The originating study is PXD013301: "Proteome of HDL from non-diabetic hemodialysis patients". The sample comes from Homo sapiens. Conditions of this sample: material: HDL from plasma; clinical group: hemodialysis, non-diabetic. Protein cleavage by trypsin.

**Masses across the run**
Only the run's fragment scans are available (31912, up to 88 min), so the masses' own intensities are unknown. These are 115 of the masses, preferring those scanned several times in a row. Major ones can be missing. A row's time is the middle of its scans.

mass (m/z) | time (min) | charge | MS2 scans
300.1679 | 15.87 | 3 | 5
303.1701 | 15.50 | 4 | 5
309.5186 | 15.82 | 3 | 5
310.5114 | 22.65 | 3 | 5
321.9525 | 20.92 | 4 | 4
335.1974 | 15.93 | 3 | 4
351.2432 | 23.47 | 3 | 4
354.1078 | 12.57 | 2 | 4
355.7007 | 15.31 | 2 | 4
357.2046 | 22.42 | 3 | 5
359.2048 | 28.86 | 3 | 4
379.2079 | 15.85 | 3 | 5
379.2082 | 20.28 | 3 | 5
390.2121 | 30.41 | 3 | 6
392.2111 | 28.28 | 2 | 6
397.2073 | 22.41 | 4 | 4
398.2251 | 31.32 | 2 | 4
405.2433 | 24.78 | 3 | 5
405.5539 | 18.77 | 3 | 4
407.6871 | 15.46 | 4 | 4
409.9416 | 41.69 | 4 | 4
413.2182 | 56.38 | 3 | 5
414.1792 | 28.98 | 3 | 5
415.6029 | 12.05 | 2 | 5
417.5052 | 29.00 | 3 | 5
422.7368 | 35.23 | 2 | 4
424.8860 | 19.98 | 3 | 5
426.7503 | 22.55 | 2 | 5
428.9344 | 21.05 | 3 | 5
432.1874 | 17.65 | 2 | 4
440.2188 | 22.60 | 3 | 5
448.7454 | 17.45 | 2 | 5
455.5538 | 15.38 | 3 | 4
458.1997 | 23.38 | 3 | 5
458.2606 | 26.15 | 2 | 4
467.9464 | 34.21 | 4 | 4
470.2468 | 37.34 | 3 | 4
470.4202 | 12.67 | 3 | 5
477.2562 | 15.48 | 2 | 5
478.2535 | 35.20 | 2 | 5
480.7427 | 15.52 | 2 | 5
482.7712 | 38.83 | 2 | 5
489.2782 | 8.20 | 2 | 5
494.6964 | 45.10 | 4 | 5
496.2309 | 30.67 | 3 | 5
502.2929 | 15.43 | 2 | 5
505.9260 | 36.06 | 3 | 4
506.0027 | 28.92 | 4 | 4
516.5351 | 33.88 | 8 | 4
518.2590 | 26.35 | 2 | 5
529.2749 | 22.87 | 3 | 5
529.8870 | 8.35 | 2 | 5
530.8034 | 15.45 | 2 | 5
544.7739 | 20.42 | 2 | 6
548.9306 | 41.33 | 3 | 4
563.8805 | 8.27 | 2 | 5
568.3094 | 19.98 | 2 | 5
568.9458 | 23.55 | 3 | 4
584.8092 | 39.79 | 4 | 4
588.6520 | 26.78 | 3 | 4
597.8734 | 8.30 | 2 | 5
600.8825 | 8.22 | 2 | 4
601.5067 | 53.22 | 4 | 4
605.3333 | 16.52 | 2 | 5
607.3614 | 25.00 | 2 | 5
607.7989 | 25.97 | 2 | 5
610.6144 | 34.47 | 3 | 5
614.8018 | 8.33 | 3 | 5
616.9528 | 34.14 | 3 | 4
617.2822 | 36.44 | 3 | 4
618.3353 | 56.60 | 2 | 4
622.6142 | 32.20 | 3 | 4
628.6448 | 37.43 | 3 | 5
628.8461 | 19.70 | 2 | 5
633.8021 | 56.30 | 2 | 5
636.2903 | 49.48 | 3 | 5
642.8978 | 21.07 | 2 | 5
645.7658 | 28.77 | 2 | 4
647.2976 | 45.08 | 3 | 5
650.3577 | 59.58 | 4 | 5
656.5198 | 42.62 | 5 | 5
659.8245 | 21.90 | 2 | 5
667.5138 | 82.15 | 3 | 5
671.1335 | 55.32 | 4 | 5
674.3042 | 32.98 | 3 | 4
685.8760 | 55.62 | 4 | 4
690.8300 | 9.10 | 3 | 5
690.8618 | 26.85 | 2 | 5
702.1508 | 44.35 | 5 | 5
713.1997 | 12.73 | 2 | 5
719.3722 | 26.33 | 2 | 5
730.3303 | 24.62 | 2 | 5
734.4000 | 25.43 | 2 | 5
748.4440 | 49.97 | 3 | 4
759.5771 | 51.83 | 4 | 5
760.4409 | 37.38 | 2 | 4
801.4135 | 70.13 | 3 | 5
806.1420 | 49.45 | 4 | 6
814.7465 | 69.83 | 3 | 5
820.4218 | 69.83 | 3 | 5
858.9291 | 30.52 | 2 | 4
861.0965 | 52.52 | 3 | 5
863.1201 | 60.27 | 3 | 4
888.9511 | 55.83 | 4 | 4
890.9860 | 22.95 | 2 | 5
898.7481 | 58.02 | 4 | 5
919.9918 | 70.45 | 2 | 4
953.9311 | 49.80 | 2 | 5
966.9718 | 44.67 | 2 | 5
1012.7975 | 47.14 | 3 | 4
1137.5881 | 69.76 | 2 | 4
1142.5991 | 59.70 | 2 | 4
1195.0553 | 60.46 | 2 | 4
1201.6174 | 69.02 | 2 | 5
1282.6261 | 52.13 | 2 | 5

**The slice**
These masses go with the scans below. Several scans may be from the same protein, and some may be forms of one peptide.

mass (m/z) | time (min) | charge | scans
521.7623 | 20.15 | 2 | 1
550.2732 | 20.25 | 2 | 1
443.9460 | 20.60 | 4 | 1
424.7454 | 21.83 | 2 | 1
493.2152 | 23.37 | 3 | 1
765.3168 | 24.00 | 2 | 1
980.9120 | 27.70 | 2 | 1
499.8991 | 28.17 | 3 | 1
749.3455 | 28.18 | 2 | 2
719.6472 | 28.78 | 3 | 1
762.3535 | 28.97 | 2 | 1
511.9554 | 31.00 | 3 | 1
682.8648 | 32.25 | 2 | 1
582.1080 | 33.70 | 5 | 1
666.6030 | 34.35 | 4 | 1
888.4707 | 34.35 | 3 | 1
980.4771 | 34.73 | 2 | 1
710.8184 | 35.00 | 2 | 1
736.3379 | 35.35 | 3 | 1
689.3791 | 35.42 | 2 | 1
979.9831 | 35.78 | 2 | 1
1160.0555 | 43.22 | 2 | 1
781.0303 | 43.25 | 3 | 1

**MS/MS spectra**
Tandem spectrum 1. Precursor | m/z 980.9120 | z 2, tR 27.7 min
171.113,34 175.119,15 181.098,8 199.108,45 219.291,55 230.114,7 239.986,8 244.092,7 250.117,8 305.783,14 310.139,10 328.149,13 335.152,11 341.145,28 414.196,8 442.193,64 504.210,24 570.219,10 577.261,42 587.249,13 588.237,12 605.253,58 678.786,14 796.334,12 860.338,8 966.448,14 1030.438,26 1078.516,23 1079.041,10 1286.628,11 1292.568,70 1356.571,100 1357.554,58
ID: TPENYPNDGLTM[Oxidation]NYC[Carbamidomethyl]R [0.99]
Fragment matches:
171.113,34(a2) 175.119,15(y1) 181.098,8(b2-H2O) 199.108,45(b2) 219.291,55(?) 230.114,7(?) 239.986,8(?) 244.092,7(int. EN) 250.117,8(?) 305.783,14(?) 310.139,10(b3-H2O) 328.149,13(b3) 335.152,11(y2) 341.145,28(int. PEN) 414.196,8(a4) 442.193,64(b4) 504.210,24(int. PENY) 570.219,10(?) 577.261,42(a5) 587.249,13(b5-H2O) 588.237,12(b5-NH3) 605.253,58(b5) 678.786,14(y11²⁺) 796.334,12(?) 860.338,8(y6) 966.448,14(y8-CH4SO) 1030.438,26(y8) 1078.516,23(?) 1079.041,10(?) 1286.628,11(?) 1292.568,70(y11-CH4SO) 1356.571,100(y11) 1357.554,58(?)

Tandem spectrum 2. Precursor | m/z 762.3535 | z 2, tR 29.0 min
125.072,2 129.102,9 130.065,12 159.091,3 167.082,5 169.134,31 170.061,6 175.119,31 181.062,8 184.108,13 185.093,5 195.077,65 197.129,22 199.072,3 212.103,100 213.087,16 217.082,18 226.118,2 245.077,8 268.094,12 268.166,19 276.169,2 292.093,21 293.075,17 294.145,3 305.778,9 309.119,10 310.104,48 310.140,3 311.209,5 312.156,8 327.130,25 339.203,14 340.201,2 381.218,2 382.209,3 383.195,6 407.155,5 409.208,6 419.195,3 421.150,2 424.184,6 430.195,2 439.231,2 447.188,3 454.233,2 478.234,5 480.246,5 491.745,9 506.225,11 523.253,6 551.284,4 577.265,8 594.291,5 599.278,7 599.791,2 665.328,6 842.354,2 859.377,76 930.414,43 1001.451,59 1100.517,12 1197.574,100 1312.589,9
ID: NPDPVAAPYC[Carbamidomethyl]YTR [0.99]
Fragment matches:
125.072,2(?) 129.102,9(?) 130.065,12(?) 159.091,3(?) 167.082,5(?) 169.134,31(int. PV-CO) 170.061,6(?) 175.119,31(y1) 181.062,8(?) 184.108,13(a2) 185.093,5(int. PD-CO) 195.077,65(b2-NH3) 197.129,22(int. PV) 199.072,3(?) 212.103,100(b2) 213.087,16(int. PD) 217.082,18(?) 226.118,2(?) 245.077,8(?) 268.094,12(?) 268.166,19(int. PVA) 276.169,2(y2) 292.093,21(?) 293.075,17(?) 294.145,3(?) 305.778,9(?) 309.119,10(b3-H2O) 310.104,48(b3-NH3) 310.140,3(int. PDP) 311.209,5(?) 312.156,8(int. DPV) 327.130,25(b3) 339.203,14(int. PVAA) 340.201,2(?) 381.218,2(?) 382.209,3(?) 383.195,6(int. DPVA) 407.155,5(b4-NH3) 409.208,6(int. PDPV) 419.195,3(?) 421.150,2(?) 424.184,6(b4) 430.195,2(y6²⁺) 439.231,2(y3) 447.188,3(?) 454.233,2(?) 478.234,5(?) 480.246,5(int. PDPVA) 491.745,9(?) 506.225,11(b5-NH3) 523.253,6(b5) 551.284,4(int. PDPVAA) 577.265,8(b6-NH3) 594.291,5(b6) 599.278,7(?) 599.791,2(?) 665.328,6(b7) 842.354,2(y6-NH3) 859.377,76(y6) 930.414,43(y7) 1001.451,59(y8) 1100.517,12(y9) 1197.574,100(y10) 1312.589,9(y11)

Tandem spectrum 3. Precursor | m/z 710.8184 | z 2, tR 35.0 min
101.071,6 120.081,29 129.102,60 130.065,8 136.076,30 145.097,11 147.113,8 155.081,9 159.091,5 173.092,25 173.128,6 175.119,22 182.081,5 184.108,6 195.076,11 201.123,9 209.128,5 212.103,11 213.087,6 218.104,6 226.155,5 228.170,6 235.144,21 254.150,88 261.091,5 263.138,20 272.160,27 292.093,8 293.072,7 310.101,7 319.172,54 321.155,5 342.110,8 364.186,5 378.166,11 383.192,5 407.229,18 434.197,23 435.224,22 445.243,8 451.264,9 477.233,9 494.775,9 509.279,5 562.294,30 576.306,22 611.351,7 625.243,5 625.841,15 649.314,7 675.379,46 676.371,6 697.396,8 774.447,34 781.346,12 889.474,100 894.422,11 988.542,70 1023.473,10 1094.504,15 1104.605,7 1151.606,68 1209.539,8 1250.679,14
ID: NPDAEIRPWC[Carbamidomethyl]Y [0.90]
Fragment matches:
101.071,6(?) 120.081,29(?) 129.102,60(?) 130.065,8(?) 136.076,30(imm(Y)) 145.097,11(?) 147.113,8(?) 155.081,9(?) 159.091,5(imm(W)) 173.092,25(?) 173.128,6(?) 175.119,22(?) 182.081,5(y1) 184.108,6(a2) 195.076,11(b2-NH3) 201.123,9(?) 209.128,5(?) 212.103,11(b2) 213.087,6(?) 218.104,6(?) 226.155,5(?) 228.170,6(?) 235.144,21(?) 254.150,88(?) 261.091,5(?) 263.138,20(?) 272.160,27(?) 292.093,8(?) 293.072,7(?) 310.101,7(b3-NH3) 319.172,54(?) 321.155,5(?) 342.110,8(y2) 364.186,5(?) 378.166,11(?) 383.192,5(?) 407.229,18(?) 434.197,23(?) 435.224,22(?) 445.243,8(?) 451.264,9(?) 477.233,9(?) 494.775,9(?) 509.279,5(?) 562.294,30(?) 576.306,22(?) 611.351,7(?) 625.243,5(y4) 625.841,15(?) 649.314,7(?) 675.379,46(?) 676.371,6(?) 697.396,8(?) 774.447,34(?) 781.346,12(y5) 889.474,100(?) 894.422,11(y6) 988.542,70(?) 1023.473,10(y7) 1094.504,15(y8) 1104.605,7(?) 1151.606,68(?) 1209.539,8(y9) 1250.679,14(?)

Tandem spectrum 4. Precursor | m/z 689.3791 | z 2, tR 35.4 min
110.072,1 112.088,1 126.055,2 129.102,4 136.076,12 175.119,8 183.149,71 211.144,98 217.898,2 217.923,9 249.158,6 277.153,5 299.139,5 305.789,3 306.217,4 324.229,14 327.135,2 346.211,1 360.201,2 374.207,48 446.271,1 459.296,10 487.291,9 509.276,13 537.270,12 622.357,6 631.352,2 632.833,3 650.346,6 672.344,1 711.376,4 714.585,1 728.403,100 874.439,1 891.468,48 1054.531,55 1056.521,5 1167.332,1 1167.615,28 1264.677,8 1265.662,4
ID: IPLYYPNAGLTR [0.99]
Fragment matches:
110.072,1(?) 112.088,1(imm(R-NH3)) 126.055,2(?) 129.102,4(?) 136.076,12(imm(Y)) 175.119,8(y1) 183.149,71(a2) 211.144,98(b2) 217.898,2(?) 217.923,9(?) 249.158,6(int. LY-CO) 277.153,5(int. LY) 299.139,5(int. YY-CO) 305.789,3(?) 306.217,4(b3-H2O) 324.229,14(b3) 327.135,2(int. YY) 346.211,1(?) 360.201,2(?) 374.207,48(int. PLY) 446.271,1(y4) 459.296,10(a4) 487.291,9(b4) 509.276,13(?) 537.270,12(int. PLYY) 622.357,6(?) 631.352,2(y6) 632.833,3(y11²⁺) 650.346,6(?) 672.344,1(?) 711.376,4(y7-NH3) 714.585,1(?) 728.403,100(y7) 874.439,1(y8-NH3) 891.468,48(y8) 1054.531,55(y9) 1056.521,5(?) 1167.332,1(?) 1167.615,28(y10) 1264.677,8(y11) 1265.662,4(?)

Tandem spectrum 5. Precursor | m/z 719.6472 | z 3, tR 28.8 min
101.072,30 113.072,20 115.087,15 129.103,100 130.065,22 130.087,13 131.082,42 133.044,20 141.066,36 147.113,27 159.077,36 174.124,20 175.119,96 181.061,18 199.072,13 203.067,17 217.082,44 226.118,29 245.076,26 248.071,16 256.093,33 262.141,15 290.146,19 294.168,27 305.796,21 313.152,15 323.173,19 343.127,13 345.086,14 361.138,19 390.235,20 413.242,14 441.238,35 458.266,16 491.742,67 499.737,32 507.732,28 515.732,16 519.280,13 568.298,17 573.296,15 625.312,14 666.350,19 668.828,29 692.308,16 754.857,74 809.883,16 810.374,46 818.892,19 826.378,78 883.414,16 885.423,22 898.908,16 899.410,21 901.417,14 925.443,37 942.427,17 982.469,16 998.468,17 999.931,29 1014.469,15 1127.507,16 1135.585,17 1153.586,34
ID: GTDSC[Carbamidomethyl]QGDSGGPLVC[Carbamidomethyl]FEKDK [0.99]
Fragment matches:
101.072,30(imm(Q)) 113.072,20(?) 115.087,15(?) 129.103,100(y1-H2O) 130.065,22(?) 130.087,13(y1-NH3) 131.082,42(a2) 133.044,20(imm(C(cam))) 141.066,36(b2-H2O) 147.113,27(y1) 159.077,36(b2) 174.124,20(?) 175.119,96(?) 181.061,18(?) 199.072,13(int. TD-H2O) 203.067,17(int. DS) 217.082,44(int. TD) 226.118,29(?) 245.076,26(?) 248.071,16(int. SC[Carbamidomethyl]) 256.093,33(b3-H2O) 262.141,15(y2) 290.146,19(?) 294.168,27(?) 305.796,21(?) 313.152,15(?) 323.173,19(?) 343.127,13(b4-H2O) 345.086,14(?) 361.138,19(b4) 390.235,20(y3) 413.242,14(?) 441.238,35(?) 458.266,16(?) 491.742,67(?) 499.737,32(?) 507.732,28(?) 515.732,16(?) 519.280,13(y4) 568.298,17(y9²⁺) 573.296,15(?) 625.312,14(y11²⁺) 666.350,19(y5) 668.828,29(y12²⁺) 692.308,16(?) 754.857,74(y14²⁺) 809.883,16(y15-H2O²⁺) 810.374,46(y15-NH3²⁺) 818.892,19(y15²⁺) 826.378,78(y6) 883.414,16(?) 885.423,22(?) 898.908,16(y16²⁺) 899.410,21(y16²⁺+i) 901.417,14(?) 925.443,37(y7) 942.427,17(y17²⁺) 982.469,16(?) 998.468,17(?) 999.931,29(y18²⁺) 1014.469,15(?) 1127.507,16(?) 1135.585,17(y9) 1153.586,34(?)

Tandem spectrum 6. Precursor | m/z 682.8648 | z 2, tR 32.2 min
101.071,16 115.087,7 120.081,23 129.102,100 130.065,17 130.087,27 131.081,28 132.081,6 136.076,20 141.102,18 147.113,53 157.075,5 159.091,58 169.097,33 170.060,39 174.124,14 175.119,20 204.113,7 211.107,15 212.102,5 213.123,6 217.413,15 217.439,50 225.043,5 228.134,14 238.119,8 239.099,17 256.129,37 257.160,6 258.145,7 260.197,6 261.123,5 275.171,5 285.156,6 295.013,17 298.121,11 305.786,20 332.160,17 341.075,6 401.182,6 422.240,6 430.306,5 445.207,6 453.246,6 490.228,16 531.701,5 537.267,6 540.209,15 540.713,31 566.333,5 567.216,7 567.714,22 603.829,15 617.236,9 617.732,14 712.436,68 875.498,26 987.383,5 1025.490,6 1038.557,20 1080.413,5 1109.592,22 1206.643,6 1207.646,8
ID: [Carbamidomethyl]-TPAYYPNAGLIK [0.85]
Fragment matches:
101.071,16(?) 115.087,7(?) 120.081,23(?) 129.102,100(y1-H2O) 130.065,17(?) 130.087,27(y1-NH3) 131.081,28(a1) 132.081,6(?) 136.076,20(imm(Y)) 141.102,18(?) 147.113,53(y1) 157.075,5(?) 159.091,58(?) 169.097,33(?) 170.060,39(?) 174.124,14(?) 175.119,20(?) 204.113,7(?) 211.107,15(?) 212.102,5(?) 213.123,6(?) 217.413,15(?) 217.439,50(?) 225.043,5(?) 228.134,14(a2) 238.119,8(b2-H2O) 239.099,17(?) 256.129,37(b2) 257.160,6(?) 258.145,7(?) 260.197,6(y2) 261.123,5(?) 275.171,5(?) 285.156,6(?) 295.013,17(?) 298.121,11(?) 305.786,20(?) 332.160,17(int. PAY) 341.075,6(?) 401.182,6(?) 422.240,6(?) 430.306,5(y4) 445.207,6(?) 453.246,6(int. PNAGL) 490.228,16(b4) 531.701,5(?) 537.267,6(?) 540.209,15(?) 540.713,31(?) 566.333,5(int. PNAGLI) 567.216,7(?) 567.714,22(?) 603.829,15(y11²⁺) 617.236,9(?) 617.732,14(?) 712.436,68(y7) 875.498,26(y8) 987.383,5(?) 1025.490,6(?) 1038.557,20(y9) 1080.413,5(?) 1109.592,22(y10) 1206.643,6(y11) 1207.646,8(y11+i)

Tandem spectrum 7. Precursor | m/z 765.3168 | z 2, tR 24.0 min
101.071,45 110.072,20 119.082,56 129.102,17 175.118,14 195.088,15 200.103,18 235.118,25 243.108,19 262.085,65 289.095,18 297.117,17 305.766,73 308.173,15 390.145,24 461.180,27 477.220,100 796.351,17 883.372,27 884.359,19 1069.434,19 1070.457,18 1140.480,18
ID: TC[Carbamidomethyl]QAWSSMTPHSH [0.99]
Fragment matches:
101.071,45(imm(Q)) 110.072,20(imm(H)) 119.082,56(?) 129.102,17(?) 175.118,14(?) 195.088,15(?) 200.103,18(int. QA) 235.118,25(int. PH) 243.108,19(y2) 262.085,65(b2) 289.095,18(int. C[Carbamidomethyl]Q) 297.117,17(?) 305.766,73(?) 308.173,15(?) 390.145,24(b3) 461.180,27(b4) 477.220,100(y4) 796.351,17(?) 883.372,27(y8) 884.359,19(?) 1069.434,19(?) 1070.457,18(?) 1140.480,18(y10)

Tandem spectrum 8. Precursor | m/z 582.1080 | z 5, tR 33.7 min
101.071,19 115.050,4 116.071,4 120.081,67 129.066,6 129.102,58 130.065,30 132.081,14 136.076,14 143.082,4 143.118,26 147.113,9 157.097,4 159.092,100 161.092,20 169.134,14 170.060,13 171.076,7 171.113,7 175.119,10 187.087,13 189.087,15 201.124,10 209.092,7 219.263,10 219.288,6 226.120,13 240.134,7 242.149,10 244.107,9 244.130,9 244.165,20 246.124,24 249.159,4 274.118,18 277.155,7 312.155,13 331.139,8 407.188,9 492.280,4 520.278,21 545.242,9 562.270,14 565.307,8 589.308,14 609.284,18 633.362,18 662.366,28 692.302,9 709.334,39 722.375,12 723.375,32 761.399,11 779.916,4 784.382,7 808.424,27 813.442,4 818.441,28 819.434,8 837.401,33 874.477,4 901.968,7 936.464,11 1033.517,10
ID: DKYILQGVTSWGLGC[Carbamidomethyl]ARPNKPGVYAR [0.90]
Fragment matches:
101.071,19(imm(Q)) 115.050,4(?) 116.071,4(?) 120.081,67(?) 129.066,6(?) 129.102,58(?) 130.065,30(?) 132.081,14(?) 136.076,14(imm(Y)) 143.082,4(?) 143.118,26(?) 147.113,9(?) 157.097,4(?) 159.092,100(imm(W)) 161.092,20(?) 169.134,14(?) 170.060,13(?) 171.076,7(?) 171.113,7(?) 175.119,10(y1) 187.087,13(?) 189.087,15(?) 201.124,10(?) 209.092,7(?) 219.263,10(?) 219.288,6(?) 226.120,13(b2-H2O) 240.134,7(?) 242.149,10(?) 244.107,9(?) 244.130,9(b2) 244.165,20(?) 246.124,24(?) 249.159,4(?) 274.118,18(?) 277.155,7(?) 312.155,13(?) 331.139,8(int. SWG) 407.188,9(b3) 492.280,4(a4) 520.278,21(b4) 545.242,9(?) 562.270,14(?) 565.307,8(y5) 589.308,14(?) 609.284,18(?) 633.362,18(b5) 662.366,28(y6) 692.302,9(?) 709.334,39(?) 722.375,12(b13-H2O²⁺) 723.375,32(y13²⁺) 761.399,11(?) 779.916,4(y14²⁺) 784.382,7(?) 808.424,27(y15²⁺) 813.442,4(?) 818.441,28(b7) 819.434,8(?) 837.401,33(?) 874.477,4(?) 901.968,7(?) 936.464,11(y17-NH3²⁺) 1033.517,10(?)
Further peaks fit a co-eluting peptide: KMTSNFPVDLSDYPK/3 at m/z 581.29, with y1 147.113, y2 244.165, y5 609.284, b6 709.334, y7 837.401, y9 1033.517

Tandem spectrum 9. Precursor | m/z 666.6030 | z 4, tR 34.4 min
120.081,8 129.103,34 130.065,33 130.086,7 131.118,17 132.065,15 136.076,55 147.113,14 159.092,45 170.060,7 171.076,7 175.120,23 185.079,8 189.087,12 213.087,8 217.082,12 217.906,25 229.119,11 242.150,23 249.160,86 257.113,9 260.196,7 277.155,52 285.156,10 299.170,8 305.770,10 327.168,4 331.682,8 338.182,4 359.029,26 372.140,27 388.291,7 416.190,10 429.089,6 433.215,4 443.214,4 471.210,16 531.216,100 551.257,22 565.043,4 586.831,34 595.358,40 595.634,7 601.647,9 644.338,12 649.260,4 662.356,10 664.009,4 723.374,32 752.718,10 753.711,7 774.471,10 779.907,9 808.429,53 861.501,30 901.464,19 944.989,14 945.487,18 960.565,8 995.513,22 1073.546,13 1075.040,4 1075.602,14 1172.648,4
Relative to scan 8, this peptide measures about 243.12 Da lighter. The peaks in common include that scan's y1, y6, y13²⁺, y14²⁺ and y15²⁺. Moved by the same mass: that scan's b4 to 277.155 (b2 here).
ID: YILQGVTSWGLGC[Carbamidomethyl]ARPNKPGVYAR [0.90]
Fragment matches:
120.081,8(?) 129.103,34(?) 130.065,33(?) 130.086,7(?) 131.118,17(?) 132.065,15(?) 136.076,55(imm(Y)) 147.113,14(?) 159.092,45(imm(W)) 170.060,7(?) 171.076,7(?) 175.120,23(y1) 185.079,8(?) 189.087,12(?) 213.087,8(?) 217.082,12(?) 217.906,25(?) 229.119,11(?) 242.150,23(?) 249.160,86(a2) 257.113,9(?) 260.196,7(?) 277.155,52(b2) 285.156,10(int. QGV) 299.170,8(int. LQG) 305.770,10(?) 327.168,4(?) 331.682,8(y6²⁺) 338.182,4(?) 359.029,26(?) 372.140,27(?) 388.291,7(?) 416.190,10(?) 429.089,6(?) 433.215,4(?) 443.214,4(?) 471.210,16(?) 531.216,100(?) 551.257,22(?) 565.043,4(?) 586.831,34(?) 595.358,40(?) 595.634,7(?) 601.647,9(?) 644.338,12(?) 649.260,4(?) 662.356,10(y6) 664.009,4(y18³⁺) 723.374,32(y13²⁺) 752.718,10(?) 753.711,7(?) 774.471,10(?) 779.907,9(y14²⁺) 808.429,53(y15²⁺) 861.501,30(?) 901.464,19(y16²⁺) 944.989,14(y17²⁺) 945.487,18(y17²⁺+i) 960.565,8(?) 995.513,22(y18²⁺) 1073.546,13(y20²⁺) 1075.040,4(?) 1075.602,14(?) 1172.648,4(?)

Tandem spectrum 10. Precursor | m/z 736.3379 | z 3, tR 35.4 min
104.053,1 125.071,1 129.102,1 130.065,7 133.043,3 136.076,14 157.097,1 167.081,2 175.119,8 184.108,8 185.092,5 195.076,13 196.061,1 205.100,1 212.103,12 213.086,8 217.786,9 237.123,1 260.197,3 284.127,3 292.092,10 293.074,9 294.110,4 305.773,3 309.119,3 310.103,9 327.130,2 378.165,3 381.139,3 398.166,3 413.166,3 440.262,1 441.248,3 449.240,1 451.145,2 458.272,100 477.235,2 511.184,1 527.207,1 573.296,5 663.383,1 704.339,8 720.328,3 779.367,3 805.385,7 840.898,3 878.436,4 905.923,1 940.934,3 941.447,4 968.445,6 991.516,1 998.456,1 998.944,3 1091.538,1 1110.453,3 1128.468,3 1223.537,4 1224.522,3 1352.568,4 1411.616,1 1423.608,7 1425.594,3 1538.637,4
Relative to scan 3, the neutral mass is about 786.37 Da heavier. Shared peaks include scan 3's b2. Moved by the same mass: scan 3's y1 to 968.445 (y8 here), y2 to 1128.468 (y9 here), y4 to 1411.616 (y11 here).
ID: NPDAEIRPWC[Carbamidomethyl]YTMDPSVR [0.99]
Fragment matches:
104.053,1(imm(M)) 125.071,1(?) 129.102,1(?) 130.065,7(?) 133.043,3(imm(C(cam))) 136.076,14(imm(Y)) 157.097,1(int. PS-CO) 167.081,2(int. PS-H2O) 175.119,8(y1) 184.108,8(a2) 185.092,5(int. PS) 195.076,13(b2-NH3) 196.061,1(?) 205.100,1(?) 212.103,12(b2) 213.086,8(int. PD) 217.786,9(?) 237.123,1(?) 260.197,3(?) 284.127,3(?) 292.092,10(?) 293.074,9(?) 294.110,4(?) 305.773,3(?) 309.119,3(b3-H2O) 310.103,9(b3-NH3) 327.130,2(b3) 378.165,3(?) 381.139,3(b4-NH3) 398.166,3(b4) 413.166,3(int. PDAE) 440.262,1(y4-H2O) 441.248,3(y4-NH3) 449.240,1(?) 451.145,2(?) 458.272,100(y4) 477.235,2(?) 511.184,1(int. YTMD) 527.207,1(b5) 573.296,5(y5) 663.383,1(?) 704.339,8(y6) 720.328,3(?) 779.367,3(b7-NH3) 805.385,7(y7) 840.898,3(y13²⁺) 878.436,4(?) 905.923,1(?) 940.934,3(y15²⁺) 941.447,4(?) 968.445,6(y8) 991.516,1(?) 998.456,1(y16²⁺) 998.944,3(?) 1091.538,1(?) 1110.453,3(y9-H2O) 1128.468,3(y9) 1223.537,4(?) 1224.522,3(?) 1352.568,4(?) 1411.616,1(y11) 1423.608,7(?) 1425.594,3(?) 1538.637,4(?)

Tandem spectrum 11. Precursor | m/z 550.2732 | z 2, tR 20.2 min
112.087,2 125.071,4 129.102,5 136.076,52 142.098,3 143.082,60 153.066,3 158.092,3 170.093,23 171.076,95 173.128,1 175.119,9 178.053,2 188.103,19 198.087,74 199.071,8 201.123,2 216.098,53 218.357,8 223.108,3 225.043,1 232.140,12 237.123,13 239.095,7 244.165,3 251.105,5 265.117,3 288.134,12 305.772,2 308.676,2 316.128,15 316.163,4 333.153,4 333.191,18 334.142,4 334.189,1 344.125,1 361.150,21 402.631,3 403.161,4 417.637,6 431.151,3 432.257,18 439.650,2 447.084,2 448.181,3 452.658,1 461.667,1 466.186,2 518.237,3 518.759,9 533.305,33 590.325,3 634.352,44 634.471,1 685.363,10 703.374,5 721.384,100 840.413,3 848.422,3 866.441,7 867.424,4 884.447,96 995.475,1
ID: [Carbamidomethyl]-GTYSTTVTGR [0.70]
Fragment matches:
112.087,2(imm(R-NH3)) 125.071,4(?) 129.102,5(?) 136.076,52(imm(Y)) 142.098,3(?) 143.082,60(?) 153.066,3(?) 158.092,3(y1-NH3) 170.093,23(?) 171.076,95(?) 173.128,1(int. TV-CO) 175.119,9(y1) 178.053,2(?) 188.103,19(a2) 198.087,74(b2-H2O) 199.071,8(?) 201.123,2(int. TV) 216.098,53(b2) 218.357,8(?) 223.108,3(int. YS-CO) 225.043,1(?) 232.140,12(y2) 237.123,13(int. TY-CO) 239.095,7(?) 244.165,3(?) 251.105,5(int. YS) 265.117,3(int. TY) 288.134,12(?) 305.772,2(?) 308.676,2(y6-H2O²⁺) 316.128,15(?) 316.163,4(y3-NH3) 333.153,4(?) 333.191,18(y3) 334.142,4(?) 334.189,1(?) 344.125,1(?) 361.150,21(b3-H2O) 402.631,3(?) 403.161,4(?) 417.637,6(?) 431.151,3(?) 432.257,18(y4) 439.650,2(?) 447.084,2(?) 448.181,3(b4-H2O) 452.658,1(?) 461.667,1(?) 466.186,2(?) 518.237,3(?) 518.759,9(?) 533.305,33(y5) 590.325,3(?) 634.352,44(y6) 634.471,1(?) 685.363,10(?) 703.374,5(y7-H2O) 721.384,100(y7) 840.413,3(?) 848.422,3(?) 866.441,7(y8-H2O) 867.424,4(y8-NH3) 884.447,96(y8) 995.475,1(?)

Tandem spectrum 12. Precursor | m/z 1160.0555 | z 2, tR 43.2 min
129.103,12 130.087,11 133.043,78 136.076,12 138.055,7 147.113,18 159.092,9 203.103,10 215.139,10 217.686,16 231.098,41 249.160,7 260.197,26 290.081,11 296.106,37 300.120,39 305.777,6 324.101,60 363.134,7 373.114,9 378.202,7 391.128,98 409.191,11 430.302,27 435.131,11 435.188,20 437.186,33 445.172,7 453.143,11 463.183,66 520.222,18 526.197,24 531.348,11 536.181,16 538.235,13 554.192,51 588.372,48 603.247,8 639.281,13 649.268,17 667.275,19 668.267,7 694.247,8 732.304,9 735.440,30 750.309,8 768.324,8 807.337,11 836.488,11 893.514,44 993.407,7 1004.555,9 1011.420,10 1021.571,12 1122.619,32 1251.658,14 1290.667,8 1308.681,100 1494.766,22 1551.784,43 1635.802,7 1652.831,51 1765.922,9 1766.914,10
ID: TEC[Carbamidomethyl]YITGWGETQGTFGTGLLK [0.99]
Fragment matches:
129.103,12(y1-H2O) 130.087,11(y1-NH3) 133.043,78(imm(C(cam))) 136.076,12(imm(Y)) 138.055,7(?) 147.113,18(y1) 159.092,9(imm(W)) 203.103,10(a2) 215.139,10(int. IT) 217.686,16(?) 231.098,41(b2) 249.160,7(?) 260.197,26(y2) 290.081,11(int. EC[Carbamidomethyl]) 296.106,37(int. C[Carbamidomethyl]Y-CO) 300.120,39(?) 305.777,6(?) 324.101,60(int. C[Carbamidomethyl]Y) 363.134,7(a3) 373.114,9(b3-H2O) 378.202,7(int. YIT) 391.128,98(b3) 409.191,11(?) 430.302,27(y4) 435.131,11(int. EC[Carbamidomethyl]Y-H2O) 435.188,20(?) 437.186,33(int. C[Carbamidomethyl]YI) 445.172,7(?) 453.143,11(int. EC[Carbamidomethyl]Y) 463.183,66(?) 520.222,18(?) 526.197,24(a4) 531.348,11(y5) 536.181,16(b4-H2O) 538.235,13(int. C[Carbamidomethyl]YIT) 554.192,51(b4) 588.372,48(y6) 603.247,8(?) 639.281,13(a5) 649.268,17(b5-H2O) 667.275,19(b5) 668.267,7(?) 694.247,8(?) 732.304,9(?) 735.440,30(y7) 750.309,8(b6-H2O) 768.324,8(b6) 807.337,11(b7-H2O) 836.488,11(y8) 893.514,44(y9) 993.407,7(b8-H2O) 1004.555,9(?) 1011.420,10(b8) 1021.571,12(y10) 1122.619,32(y11) 1251.658,14(y12) 1290.667,8(y13-H2O) 1308.681,100(y13) 1494.766,22(y14) 1551.784,43(y15) 1635.802,7(y16-NH3) 1652.831,51(y16) 1765.922,9(y17) 1766.914,10(y17+i)

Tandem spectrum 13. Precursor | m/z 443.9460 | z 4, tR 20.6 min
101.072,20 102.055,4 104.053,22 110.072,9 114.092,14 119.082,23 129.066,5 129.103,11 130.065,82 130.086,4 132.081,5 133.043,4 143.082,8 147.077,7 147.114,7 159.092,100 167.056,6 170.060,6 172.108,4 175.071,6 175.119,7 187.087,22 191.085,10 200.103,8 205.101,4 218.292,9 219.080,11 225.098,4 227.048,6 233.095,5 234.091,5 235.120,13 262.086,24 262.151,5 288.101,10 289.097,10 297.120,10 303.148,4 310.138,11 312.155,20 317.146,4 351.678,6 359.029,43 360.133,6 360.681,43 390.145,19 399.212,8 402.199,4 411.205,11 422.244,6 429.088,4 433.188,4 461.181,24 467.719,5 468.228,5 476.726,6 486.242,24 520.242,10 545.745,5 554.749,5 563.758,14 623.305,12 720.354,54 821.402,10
Relative to scan 7, the neutral mass is about 243.14 Da heavier. Shared peaks include that scan's b2, b3 and b4. Shifted by that mass: scan 7's y2 to 486.242 (y4 here), y4 to 720.354 (y6 here).
ID: TC[Carbamidomethyl]QAWSSMTPHSHSR [0.99]
Fragment matches:
101.072,20(imm(Q)) 102.055,4(?) 104.053,22(imm(M)) 110.072,9(imm(H)) 114.092,14(?) 119.082,23(?) 129.066,5(?) 129.103,11(?) 130.065,82(?) 130.086,4(?) 132.081,5(?) 133.043,4(imm(C(cam))) 143.082,8(?) 147.077,7(int. SS-CO) 147.114,7(?) 159.092,100(imm(W)) 167.056,6(?) 170.060,6(?) 172.108,4(int. QA-CO) 175.071,6(int. SS) 175.119,7(y1) 187.087,22(?) 191.085,10(int. SM-CO) 200.103,8(int. QA) 205.101,4(int. MT-CO) 218.292,9(?) 219.080,11(int. SM) 225.098,4(int. HS) 227.048,6(?) 233.095,5(int. MT) 234.091,5(a2) 235.120,13(int. PH) 262.086,24(b2) 262.151,5(y2) 288.101,10(?) 289.097,10(int. C[Carbamidomethyl]Q) 297.120,10(?) 303.148,4(y5-H2O²⁺) 310.138,11(?) 312.155,20(y5²⁺) 317.146,4(?) 351.678,6(y6-H2O²⁺) 359.029,43(?) 360.133,6(int. C[Carbamidomethyl]QA) 360.681,43(y6²⁺) 390.145,19(b3) 399.212,8(y3) 402.199,4(y7-H2O²⁺) 411.205,11(y7²⁺) 422.244,6(?) 429.088,4(?) 433.188,4(a4) 461.181,24(b4) 467.719,5(y8-H2O²⁺) 468.228,5(y4-H2O) 476.726,6(y8²⁺) 486.242,24(y4) 520.242,10(y9²⁺) 545.745,5(?) 554.749,5(y10-H2O²⁺) 563.758,14(y10²⁺) 623.305,12(y5) 720.354,54(y6) 821.402,10(y7)

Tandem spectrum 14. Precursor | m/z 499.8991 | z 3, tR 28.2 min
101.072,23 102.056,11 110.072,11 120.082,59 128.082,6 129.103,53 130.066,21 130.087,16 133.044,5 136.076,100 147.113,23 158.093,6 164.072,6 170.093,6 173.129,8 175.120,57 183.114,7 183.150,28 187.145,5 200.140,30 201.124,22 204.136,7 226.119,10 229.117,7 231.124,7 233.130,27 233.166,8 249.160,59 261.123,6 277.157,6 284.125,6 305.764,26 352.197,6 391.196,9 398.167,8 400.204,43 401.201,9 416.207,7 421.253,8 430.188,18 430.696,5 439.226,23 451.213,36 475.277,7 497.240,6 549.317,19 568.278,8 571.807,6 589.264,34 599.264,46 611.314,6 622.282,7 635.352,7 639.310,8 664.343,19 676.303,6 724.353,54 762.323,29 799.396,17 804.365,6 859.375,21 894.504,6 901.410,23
ID: NPDAVAAPYC[Carbamidomethyl]YTR [0.99]
Fragment matches:
101.072,23(?) 102.056,11(?) 110.072,11(?) 120.082,59(?) 128.082,6(?) 129.103,53(?) 130.066,21(?) 130.087,16(?) 133.044,5(imm(C(cam))) 136.076,100(imm(Y)) 147.113,23(?) 158.093,6(y1-NH3) 164.072,6(?) 170.093,6(?) 173.129,8(?) 175.120,57(y1) 183.114,7(?) 183.150,28(?) 187.145,5(?) 200.140,30(?) 201.124,22(?) 204.136,7(?) 226.119,10(?) 229.117,7(?) 231.124,7(?) 233.130,27(?) 233.166,8(?) 249.160,59(?) 261.123,6(?) 277.157,6(?) 284.125,6(int. PDA) 305.764,26(?) 352.197,6(?) 391.196,9(?) 398.167,8(b4) 400.204,43(?) 401.201,9(?) 416.207,7(?) 421.253,8(?) 430.188,18(y6²⁺) 430.696,5(?) 439.226,23(y3) 451.213,36(?) 475.277,7(?) 497.240,6(b5) 549.317,19(?) 568.278,8(b6) 571.807,6(?) 589.264,34(?) 599.264,46(y4) 611.314,6(a7) 622.282,7(b7-NH3) 635.352,7(?) 639.310,8(b7) 664.343,19(?) 676.303,6(?) 724.353,54(?) 762.323,29(y5) 799.396,17(?) 804.365,6(?) 859.375,21(y6) 894.504,6(?) 901.410,23(?)

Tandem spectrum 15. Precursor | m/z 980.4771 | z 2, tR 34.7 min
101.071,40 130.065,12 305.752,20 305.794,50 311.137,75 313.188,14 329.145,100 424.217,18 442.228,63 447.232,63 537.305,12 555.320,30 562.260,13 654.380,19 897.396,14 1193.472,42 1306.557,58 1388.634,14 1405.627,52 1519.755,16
ID: EAQLLVIENEVC[Carbamidomethyl]N[Deamidated]HYK [0.90]
Fragment matches:
101.071,40(imm(Q)) 130.065,12(?) 305.752,20(?) 305.794,50(?) 311.137,75(b3-H2O) 313.188,14(int. AQL) 329.145,100(b3) 424.217,18(b4-H2O) 442.228,63(b4) 447.232,63(y3) 537.305,12(b5-H2O) 555.320,30(b5) 562.260,13(y4) 654.380,19(b6) 897.396,14(?) 1193.472,42(y9) 1306.557,58(y10) 1388.634,14(y11-NH3) 1405.627,52(y11) 1519.755,16(?)

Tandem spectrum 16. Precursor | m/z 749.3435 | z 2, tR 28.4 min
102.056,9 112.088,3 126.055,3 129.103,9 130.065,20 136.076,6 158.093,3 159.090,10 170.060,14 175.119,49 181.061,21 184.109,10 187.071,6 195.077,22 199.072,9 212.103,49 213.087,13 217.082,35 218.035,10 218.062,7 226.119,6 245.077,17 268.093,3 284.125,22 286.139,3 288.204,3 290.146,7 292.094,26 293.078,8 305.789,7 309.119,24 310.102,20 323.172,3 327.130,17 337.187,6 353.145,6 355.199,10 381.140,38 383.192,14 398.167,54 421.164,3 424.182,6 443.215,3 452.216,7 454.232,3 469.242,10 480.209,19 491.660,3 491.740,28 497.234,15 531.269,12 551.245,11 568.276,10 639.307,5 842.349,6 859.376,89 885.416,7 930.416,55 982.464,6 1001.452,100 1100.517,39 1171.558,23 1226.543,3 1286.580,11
The same neutral mass as scan 14, at another charge and at about the same time. Recurring here: that scan's b4, b5, b6, b7, y1 and y6.
ID: NPDAVAAPYC[Carbamidomethyl]YTR [0.99]
Fragment matches:
102.056,9(?) 112.088,3(imm(R-NH3)) 126.055,3(?) 129.103,9(?) 130.065,20(?) 136.076,6(imm(Y)) 158.093,3(y1-NH3) 159.090,10(?) 170.060,14(?) 175.119,49(y1) 181.061,21(?) 184.109,10(a2) 187.071,6(int. DA) 195.077,22(b2-NH3) 199.072,9(?) 212.103,49(b2) 213.087,13(int. PD) 217.082,35(?) 218.035,10(?) 218.062,7(?) 226.119,6(?) 245.077,17(?) 268.093,3(?) 284.125,22(int. PDA) 286.139,3(int. DAV) 288.204,3(?) 290.146,7(?) 292.094,26(?) 293.078,8(?) 305.789,7(?) 309.119,24(b3-H2O) 310.102,20(b3-NH3) 323.172,3(?) 327.130,17(b3) 337.187,6(?) 353.145,6(?) 355.199,10(?) 381.140,38(b4-NH3) 383.192,14(int. PDAV) 398.167,54(b4) 421.164,3(?) 424.182,6(?) 443.215,3(?) 452.216,7(?) 454.232,3(int. PDAVA) 469.242,10(a5) 480.209,19(b5-NH3) 491.660,3(?) 491.740,28(?) 497.234,15(b5) 531.269,12(?) 551.245,11(b6-NH3) 568.276,10(b6) 639.307,5(b7) 842.349,6(y6-NH3) 859.376,89(y6) 885.416,7(?) 930.416,55(y7) 982.464,6(?) 1001.452,100(y8) 1100.517,39(y9) 1171.558,23(y10) 1226.543,3(?) 1286.580,11(y11)

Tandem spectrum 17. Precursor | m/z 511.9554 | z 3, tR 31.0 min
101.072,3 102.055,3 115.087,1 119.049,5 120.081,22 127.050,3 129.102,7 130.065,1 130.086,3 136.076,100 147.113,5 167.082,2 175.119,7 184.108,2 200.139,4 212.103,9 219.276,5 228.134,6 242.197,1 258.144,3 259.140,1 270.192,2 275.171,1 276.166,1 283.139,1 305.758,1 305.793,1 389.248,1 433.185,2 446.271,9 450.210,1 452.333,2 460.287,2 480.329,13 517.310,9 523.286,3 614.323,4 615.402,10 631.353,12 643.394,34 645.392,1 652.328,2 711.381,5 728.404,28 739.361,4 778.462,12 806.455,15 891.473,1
Against scan 4, the neutral mass is about 156.10 Da heavier. Recurring here: scan 4's y1, y4, y6, y7 and y8. Moved by the same mass: scan 4's b3 to 480.329 (b4 here), b4 to 643.394 (b5 here).
ID: RIPLYYPNAGLTR [0.99]
Fragment matches:
101.072,3(?) 102.055,3(?) 115.087,1(?) 119.049,5(?) 120.081,22(?) 127.050,3(?) 129.102,7(?) 130.065,1(?) 130.086,3(?) 136.076,100(imm(Y)) 147.113,5(?) 167.082,2(?) 175.119,7(y1) 184.108,2(int. PN-CO) 200.139,4(?) 212.103,9(int. PN) 219.276,5(?) 228.134,6(?) 242.197,1(a2) 258.144,3(?) 259.140,1(y2-NH3) 270.192,2(b2) 275.171,1(?) 276.166,1(y2) 283.139,1(int. PNA) 305.758,1(?) 305.793,1(?) 389.248,1(y3) 433.185,2(?) 446.271,9(y4) 450.210,1(?) 452.333,2(a4) 460.287,2(?) 480.329,13(b4) 517.310,9(y5) 523.286,3(?) 614.323,4(y6-NH3) 615.402,10(?) 631.353,12(y6) 643.394,34(b5) 645.392,1(?) 652.328,2(?) 711.381,5(y7-NH3) 728.404,28(y7) 739.361,4(?) 778.462,12(a6) 806.455,15(b6) 891.473,1(y8)

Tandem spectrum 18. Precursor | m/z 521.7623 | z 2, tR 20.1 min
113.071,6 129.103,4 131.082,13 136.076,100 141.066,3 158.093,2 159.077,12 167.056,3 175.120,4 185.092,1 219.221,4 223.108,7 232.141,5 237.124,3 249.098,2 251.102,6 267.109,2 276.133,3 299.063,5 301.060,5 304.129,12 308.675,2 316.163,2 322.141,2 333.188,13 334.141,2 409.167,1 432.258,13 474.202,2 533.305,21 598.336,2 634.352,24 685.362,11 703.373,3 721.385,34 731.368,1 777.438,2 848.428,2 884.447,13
ID: GTYSTTVTGR [0.99]
Fragment matches:
113.071,6(?) 129.103,4(?) 131.082,13(a2) 136.076,100(imm(Y)) 141.066,3(b2-H2O) 158.093,2(y1-NH3) 159.077,12(b2) 167.056,3(?) 175.120,4(y1) 185.092,1(?) 219.221,4(?) 223.108,7(int. YS-CO) 232.141,5(y2) 237.124,3(?) 249.098,2(?) 251.102,6(int. YS) 267.109,2(?) 276.133,3(?) 299.063,5(?) 301.060,5(?) 304.129,12(b3-H2O) 308.675,2(y6-H2O²⁺) 316.163,2(y3-NH3) 322.141,2(b3) 333.188,13(y3) 334.141,2(?) 409.167,1(?) 432.258,13(y4) 474.202,2(?) 533.305,21(y5) 598.336,2(?) 634.352,24(y6) 685.362,11(?) 703.373,3(y7-H2O) 721.385,34(y7) 731.368,1(?) 777.438,2(?) 848.428,2(?) 884.447,13(y8)

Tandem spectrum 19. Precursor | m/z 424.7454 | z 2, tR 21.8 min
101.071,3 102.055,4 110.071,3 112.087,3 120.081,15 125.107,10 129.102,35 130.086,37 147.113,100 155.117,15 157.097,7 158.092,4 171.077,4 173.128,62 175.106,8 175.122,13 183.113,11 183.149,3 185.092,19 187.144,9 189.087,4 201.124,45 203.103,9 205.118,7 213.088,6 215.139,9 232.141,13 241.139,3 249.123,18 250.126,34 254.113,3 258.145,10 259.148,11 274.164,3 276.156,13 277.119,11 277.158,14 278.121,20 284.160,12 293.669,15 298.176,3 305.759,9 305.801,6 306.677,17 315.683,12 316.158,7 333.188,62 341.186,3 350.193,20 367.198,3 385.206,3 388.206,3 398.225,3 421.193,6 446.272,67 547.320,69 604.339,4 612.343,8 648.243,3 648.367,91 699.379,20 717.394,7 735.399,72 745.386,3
ID: LSTTITGR [0.99]
Fragment matches:
101.071,3(?) 102.055,4(?) 110.071,3(?) 112.087,3(imm(R-NH3)) 120.081,15(?) 125.107,10(?) 129.102,35(?) 130.086,37(?) 147.113,100(?) 155.117,15(?) 157.097,7(?) 158.092,4(y1-NH3) 171.077,4(int. ST-H2O) 173.128,62(a2) 175.106,8(int. TT-CO) 175.122,13(y1) 183.113,11(b2-H2O) 183.149,3(?) 185.092,19(int. TT-H2O) 187.144,9(int. TI-CO) 189.087,4(int. ST) 201.124,45(b2) 203.103,9(int. TT) 205.118,7(?) 213.088,6(?) 215.139,9(int. TI) 232.141,13(y2) 241.139,3(?) 249.123,18(?) 250.126,34(?) 254.113,3(?) 258.145,10(?) 259.148,11(?) 274.164,3(y5²⁺) 276.156,13(?) 277.119,11(?) 277.158,14(?) 278.121,20(?) 284.160,12(b3-H2O) 293.669,15(?) 298.176,3(?) 305.759,9(?) 305.801,6(?) 306.677,17(?) 315.683,12(y6-H2O²⁺) 316.158,7(y3-NH3) 333.188,62(y3) 341.186,3(?) 350.193,20(?) 367.198,3(?) 385.206,3(b4-H2O) 388.206,3(?) 398.225,3(?) 421.193,6(?) 446.272,67(y4) 547.320,69(y5) 604.339,4(?) 612.343,8(?) 648.243,3(?) 648.367,91(y6) 699.379,20(?) 717.394,7(y7-H2O) 735.399,72(y7) 745.386,3(?)

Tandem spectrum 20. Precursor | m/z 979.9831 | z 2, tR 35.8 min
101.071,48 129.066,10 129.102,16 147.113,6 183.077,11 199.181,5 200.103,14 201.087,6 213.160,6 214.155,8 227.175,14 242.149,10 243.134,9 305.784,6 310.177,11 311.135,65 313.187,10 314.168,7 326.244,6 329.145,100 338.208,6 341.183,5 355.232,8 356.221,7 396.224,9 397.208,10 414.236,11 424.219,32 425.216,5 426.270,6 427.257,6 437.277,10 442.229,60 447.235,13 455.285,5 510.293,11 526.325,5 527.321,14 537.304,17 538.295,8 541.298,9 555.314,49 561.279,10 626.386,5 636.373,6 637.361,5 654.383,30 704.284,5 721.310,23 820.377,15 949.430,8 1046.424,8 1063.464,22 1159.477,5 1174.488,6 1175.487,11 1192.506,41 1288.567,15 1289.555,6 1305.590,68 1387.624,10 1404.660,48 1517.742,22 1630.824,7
Against scan 15, this peptide measures about 0.99 Da lighter. Recurring here: that scan's b3, b4, b5, b6 and y3. Shifted by that mass: that scan's y4 to 561.279, y9 to 1192.506, y10 to 1305.590, y11 to 1404.660.
ID: EAQLLVIENEVC[Carbamidomethyl]NHYK [0.99]
Fragment matches:
101.071,48(imm(Q)) 129.066,10(?) 129.102,16(y1-H2O) 147.113,6(y1) 183.077,11(b2-H2O) 199.181,5(int. LL-CO) 200.103,14(int. AQ) 201.087,6(b2) 213.160,6(int. LV) 214.155,8(int. QL-CO) 227.175,14(int. LL) 242.149,10(int. QL) 243.134,9(int. IE) 305.784,6(?) 310.177,11(y2) 311.135,65(b3-H2O) 313.187,10(int. AQL) 314.168,7(?) 326.244,6(int. LLV) 329.145,100(b3) 338.208,6(?) 341.183,5(?) 355.232,8(int. QLL) 356.221,7(?) 396.224,9(?) 397.208,10(?) 414.236,11(a4) 424.219,32(b4-H2O) 425.216,5(?) 426.270,6(int. AQLL) 427.257,6(?) 437.277,10(?) 442.229,60(b4) 447.235,13(y3) 455.285,5(int. LVIE) 510.293,11(?) 526.325,5(?) 527.321,14(a5) 537.304,17(b5-H2O) 538.295,8(?) 541.298,9(?) 555.314,49(b5) 561.279,10(y4) 626.386,5(a6) 636.373,6(b6-H2O) 637.361,5(b6-NH3) 654.383,30(b6) 704.284,5(y5-NH3) 721.310,23(y5) 820.377,15(y6) 949.430,8(?) 1046.424,8(?) 1063.464,22(y8) 1159.477,5(?) 1174.488,6(y9-H2O) 1175.487,11(y9-NH3) 1192.506,41(y9) 1288.567,15(y10-NH3) 1289.555,6(?) 1305.590,68(y10) 1387.624,10(y11-NH3) 1404.660,48(y11) 1517.742,22(y12) 1630.824,7(y13)

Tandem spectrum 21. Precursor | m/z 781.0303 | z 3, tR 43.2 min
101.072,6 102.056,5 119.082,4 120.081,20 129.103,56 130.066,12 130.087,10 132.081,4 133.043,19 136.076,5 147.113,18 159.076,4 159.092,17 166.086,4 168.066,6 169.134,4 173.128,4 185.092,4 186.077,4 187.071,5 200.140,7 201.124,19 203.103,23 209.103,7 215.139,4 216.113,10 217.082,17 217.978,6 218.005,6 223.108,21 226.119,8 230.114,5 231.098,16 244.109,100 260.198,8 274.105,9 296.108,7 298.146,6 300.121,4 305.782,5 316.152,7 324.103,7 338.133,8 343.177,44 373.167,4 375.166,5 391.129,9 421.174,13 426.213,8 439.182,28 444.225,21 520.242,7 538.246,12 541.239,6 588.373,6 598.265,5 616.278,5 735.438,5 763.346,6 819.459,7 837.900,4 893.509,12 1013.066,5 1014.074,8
ID: TEC[Carbamidomethyl]YITGWGETQGTFGTGLLK, carrying a sodium ion in place of a proton (+21.982 Da) at an undetermined site [0.40]
Fragment matches:
101.072,6(imm(Q)) 102.056,5(imm(E)) 119.082,4(?) 120.081,20(imm(F)) 129.103,56(y1-H2O) 130.066,12(?) 130.087,10(y1-NH3) 132.081,4(?) 133.043,19(imm(C(cam))) 136.076,5(imm(Y)) 147.113,18(y1) 159.076,4(?) 159.092,17(imm(W)) 166.086,4(?) 168.066,6(?) 169.134,4(?) 173.128,4(?) 185.092,4(?) 186.077,4(?) 187.071,5(?) 200.140,7(?) 201.124,19(?) 203.103,23(a2) 209.103,7(?) 215.139,4(?) 216.113,10(?) 217.082,17(?) 217.978,6(?) 218.005,6(?) 223.108,21(?) 226.119,8(?) 230.114,5(?) 231.098,16(b2) 244.109,100(?) 260.198,8(y2) 274.105,9(?) 296.108,7(?) 298.146,6(?) 300.121,4(?) 305.782,5(?) 316.152,7(?) 324.103,7(?) 338.133,8(?) 343.177,44(?) 373.167,4(?) 375.166,5(?) 391.129,9(b3) 421.174,13(?) 426.213,8(?) 439.182,28(?) 444.225,21(?) 520.242,7(?) 538.246,12(?) 541.239,6(?) 588.373,6(y6) 598.265,5(?) 616.278,5(?) 735.438,5(y7) 763.346,6(?) 819.459,7(y8-NH3) 837.900,4(?) 893.509,12(y9) 1013.066,5(?) 1014.074,8(?)

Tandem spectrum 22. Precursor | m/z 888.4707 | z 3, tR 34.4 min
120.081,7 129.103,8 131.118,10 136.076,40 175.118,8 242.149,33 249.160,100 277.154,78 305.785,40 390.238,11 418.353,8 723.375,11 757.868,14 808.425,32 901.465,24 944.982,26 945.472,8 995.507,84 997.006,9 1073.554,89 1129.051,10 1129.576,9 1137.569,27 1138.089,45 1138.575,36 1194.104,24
The same neutral mass as scan 9, at another charge and at about the same time. Recurring here: scan 9's b2, y1, y13²⁺, y15²⁺, y16²⁺, y17²⁺, y18²⁺ and y20²⁺.
ID: YILQGVTSWGLGC[Carbamidomethyl]ARPNKPGVYAR [0.90]
Fragment matches:
120.081,7(?) 129.103,8(?) 131.118,10(?) 136.076,40(imm(Y)) 175.118,8(y1) 242.149,33(int. LQ) 249.160,100(a2) 277.154,78(b2) 305.785,40(?) 390.238,11(b3) 418.353,8(?) 723.375,11(y13²⁺) 757.868,14(?) 808.425,32(y15²⁺) 901.465,24(y16²⁺) 944.982,26(y17²⁺) 945.472,8(?) 995.507,84(y18²⁺) 997.006,9(?) 1073.554,89(y20²⁺) 1129.051,10(?) 1129.576,9(?) 1137.569,27(y21²⁺) 1138.089,45(?) 1138.575,36(?) 1194.104,24(?)

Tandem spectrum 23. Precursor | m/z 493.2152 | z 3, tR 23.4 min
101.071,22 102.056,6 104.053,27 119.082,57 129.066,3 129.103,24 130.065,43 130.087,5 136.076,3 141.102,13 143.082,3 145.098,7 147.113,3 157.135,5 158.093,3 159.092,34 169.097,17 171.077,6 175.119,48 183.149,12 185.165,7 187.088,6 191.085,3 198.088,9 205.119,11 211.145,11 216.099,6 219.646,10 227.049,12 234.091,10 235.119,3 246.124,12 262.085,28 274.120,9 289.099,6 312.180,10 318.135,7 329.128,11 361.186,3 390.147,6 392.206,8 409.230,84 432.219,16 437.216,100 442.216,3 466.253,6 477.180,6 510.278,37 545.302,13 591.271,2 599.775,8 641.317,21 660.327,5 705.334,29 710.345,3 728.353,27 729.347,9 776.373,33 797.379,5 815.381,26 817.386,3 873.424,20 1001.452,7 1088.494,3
ID: TC[Carbamidomethyl]QSWSSMTPHR [0.99]
Fragment matches:
101.071,22(imm(Q)) 102.056,6(?) 104.053,27(imm(M)) 119.082,57(?) 129.066,3(?) 129.103,24(?) 130.065,43(?) 130.087,5(?) 136.076,3(?) 141.102,13(?) 143.082,3(?) 145.098,7(?) 147.113,3(?) 157.135,5(?) 158.093,3(y1-NH3) 159.092,34(imm(W)) 169.097,17(?) 171.077,6(?) 175.119,48(y1) 183.149,12(?) 185.165,7(?) 187.088,6(?) 191.085,3(?) 198.088,9(int. QS-H2O) 205.119,11(y3²⁺) 211.145,11(?) 216.099,6(int. QS) 219.646,10(?) 227.049,12(?) 234.091,10(a2) 235.119,3(int. PH) 246.124,12(int. SW-CO) 262.085,28(b2) 274.120,9(int. SW) 289.099,6(int. C[Carbamidomethyl]Q) 312.180,10(y2) 318.135,7(?) 329.128,11(?) 361.186,3(?) 390.147,6(b3) 392.206,8(y3-NH3) 409.230,84(y3) 432.219,16(?) 437.216,100(?) 442.216,3(?) 466.253,6(?) 477.180,6(b4) 510.278,37(y4) 545.302,13(?) 591.271,2(?) 599.775,8(y10-H2O²⁺) 641.317,21(y5) 660.327,5(?) 705.334,29(?) 710.345,3(y6-H2O) 728.353,27(y6) 729.347,9(?) 776.373,33(?) 797.379,5(y7-H2O) 815.381,26(y7) 817.386,3(?) 873.424,20(?) 1001.452,7(?) 1088.494,3(y9)

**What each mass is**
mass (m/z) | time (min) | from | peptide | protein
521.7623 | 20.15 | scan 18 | GTYSTTVTGR | LPA
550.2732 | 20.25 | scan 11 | [Carbamidomethyl]-GTYSTTVTGR (uncertain) | LPA, if the peptide is right
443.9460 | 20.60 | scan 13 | TC[Carbamidomethyl]QAWSSMTPHSHSR | LPA
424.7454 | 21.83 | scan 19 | LSTTITGR | LPA
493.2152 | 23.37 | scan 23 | TC[Carbamidomethyl]QSWSSMTPHR | LPA
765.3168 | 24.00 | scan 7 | TC[Carbamidomethyl]QAWSSMTPHSH | LPA
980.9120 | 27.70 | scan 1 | TPENYPNDGLTM[Oxidation]NYC[Carbamidomethyl]R | LPA
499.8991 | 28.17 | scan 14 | NPDAVAAPYC[Carbamidomethyl]YTR | LPA
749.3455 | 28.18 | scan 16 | NPDAVAAPYC[Carbamidomethyl]YTR | LPA
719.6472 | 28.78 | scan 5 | GTDSC[Carbamidomethyl]QGDSGGPLVC[Carbamidomethyl]FEKDK | LPA (or a close relative)
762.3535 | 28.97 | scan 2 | NPDPVAAPYC[Carbamidomethyl]YTR | LPA
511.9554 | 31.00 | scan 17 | RIPLYYPNAGLTR | LPA
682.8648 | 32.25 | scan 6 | [Carbamidomethyl]-TPAYYPNAGLIK | LPA
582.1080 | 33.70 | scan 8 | DKYILQGVTSWGLGC[Carbamidomethyl]ARPNKPGVYAR | LPA
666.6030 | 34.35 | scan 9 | YILQGVTSWGLGC[Carbamidomethyl]ARPNKPGVYAR | LPA
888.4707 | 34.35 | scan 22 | YILQGVTSWGLGC[Carbamidomethyl]ARPNKPGVYAR | LPA
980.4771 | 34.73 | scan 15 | EAQLLVIENEVC[Carbamidomethyl]N[Deamidated]HYK | LPA
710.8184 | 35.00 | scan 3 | NPDAEIRPWC[Carbamidomethyl]Y | LPA
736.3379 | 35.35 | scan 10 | NPDAEIRPWC[Carbamidomethyl]YTMDPSVR | LPA
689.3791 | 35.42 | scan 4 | IPLYYPNAGLTR | LPA
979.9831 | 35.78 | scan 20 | EAQLLVIENEVC[Carbamidomethyl]NHYK | LPA
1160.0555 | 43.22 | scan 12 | TEC[Carbamidomethyl]YITGWGETQGTFGTGLLK | LPA
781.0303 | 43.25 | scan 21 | TEC[Carbamidomethyl]YITGWGETQGTFGTGLLK and a sodium ion in place of a proton (+21.982 Da), position not fixed by the fragments (only a guess) | LPA, if the peptide is right

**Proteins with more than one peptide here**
- Scans 1, 2, 3, 4, 5, 6, 7, 8, 9, 10, 12, 13, 14, 15, 16, 17, 18, 19, 20, 22 and 23: 18 peptides of Apolipoprotein(a) (LPA, P08519). These scans cover residues 38-47, 79-91, 162-176, 877-889, 975-986, 1105-1122, 1400-1407, 1422-1434, 1636-1647, 1651-1666, 1936-1972 and 1982-2025 of its 2040 residues. 1 of the peptides could also come from a close relative. Scans 11 and 21 may belong here too.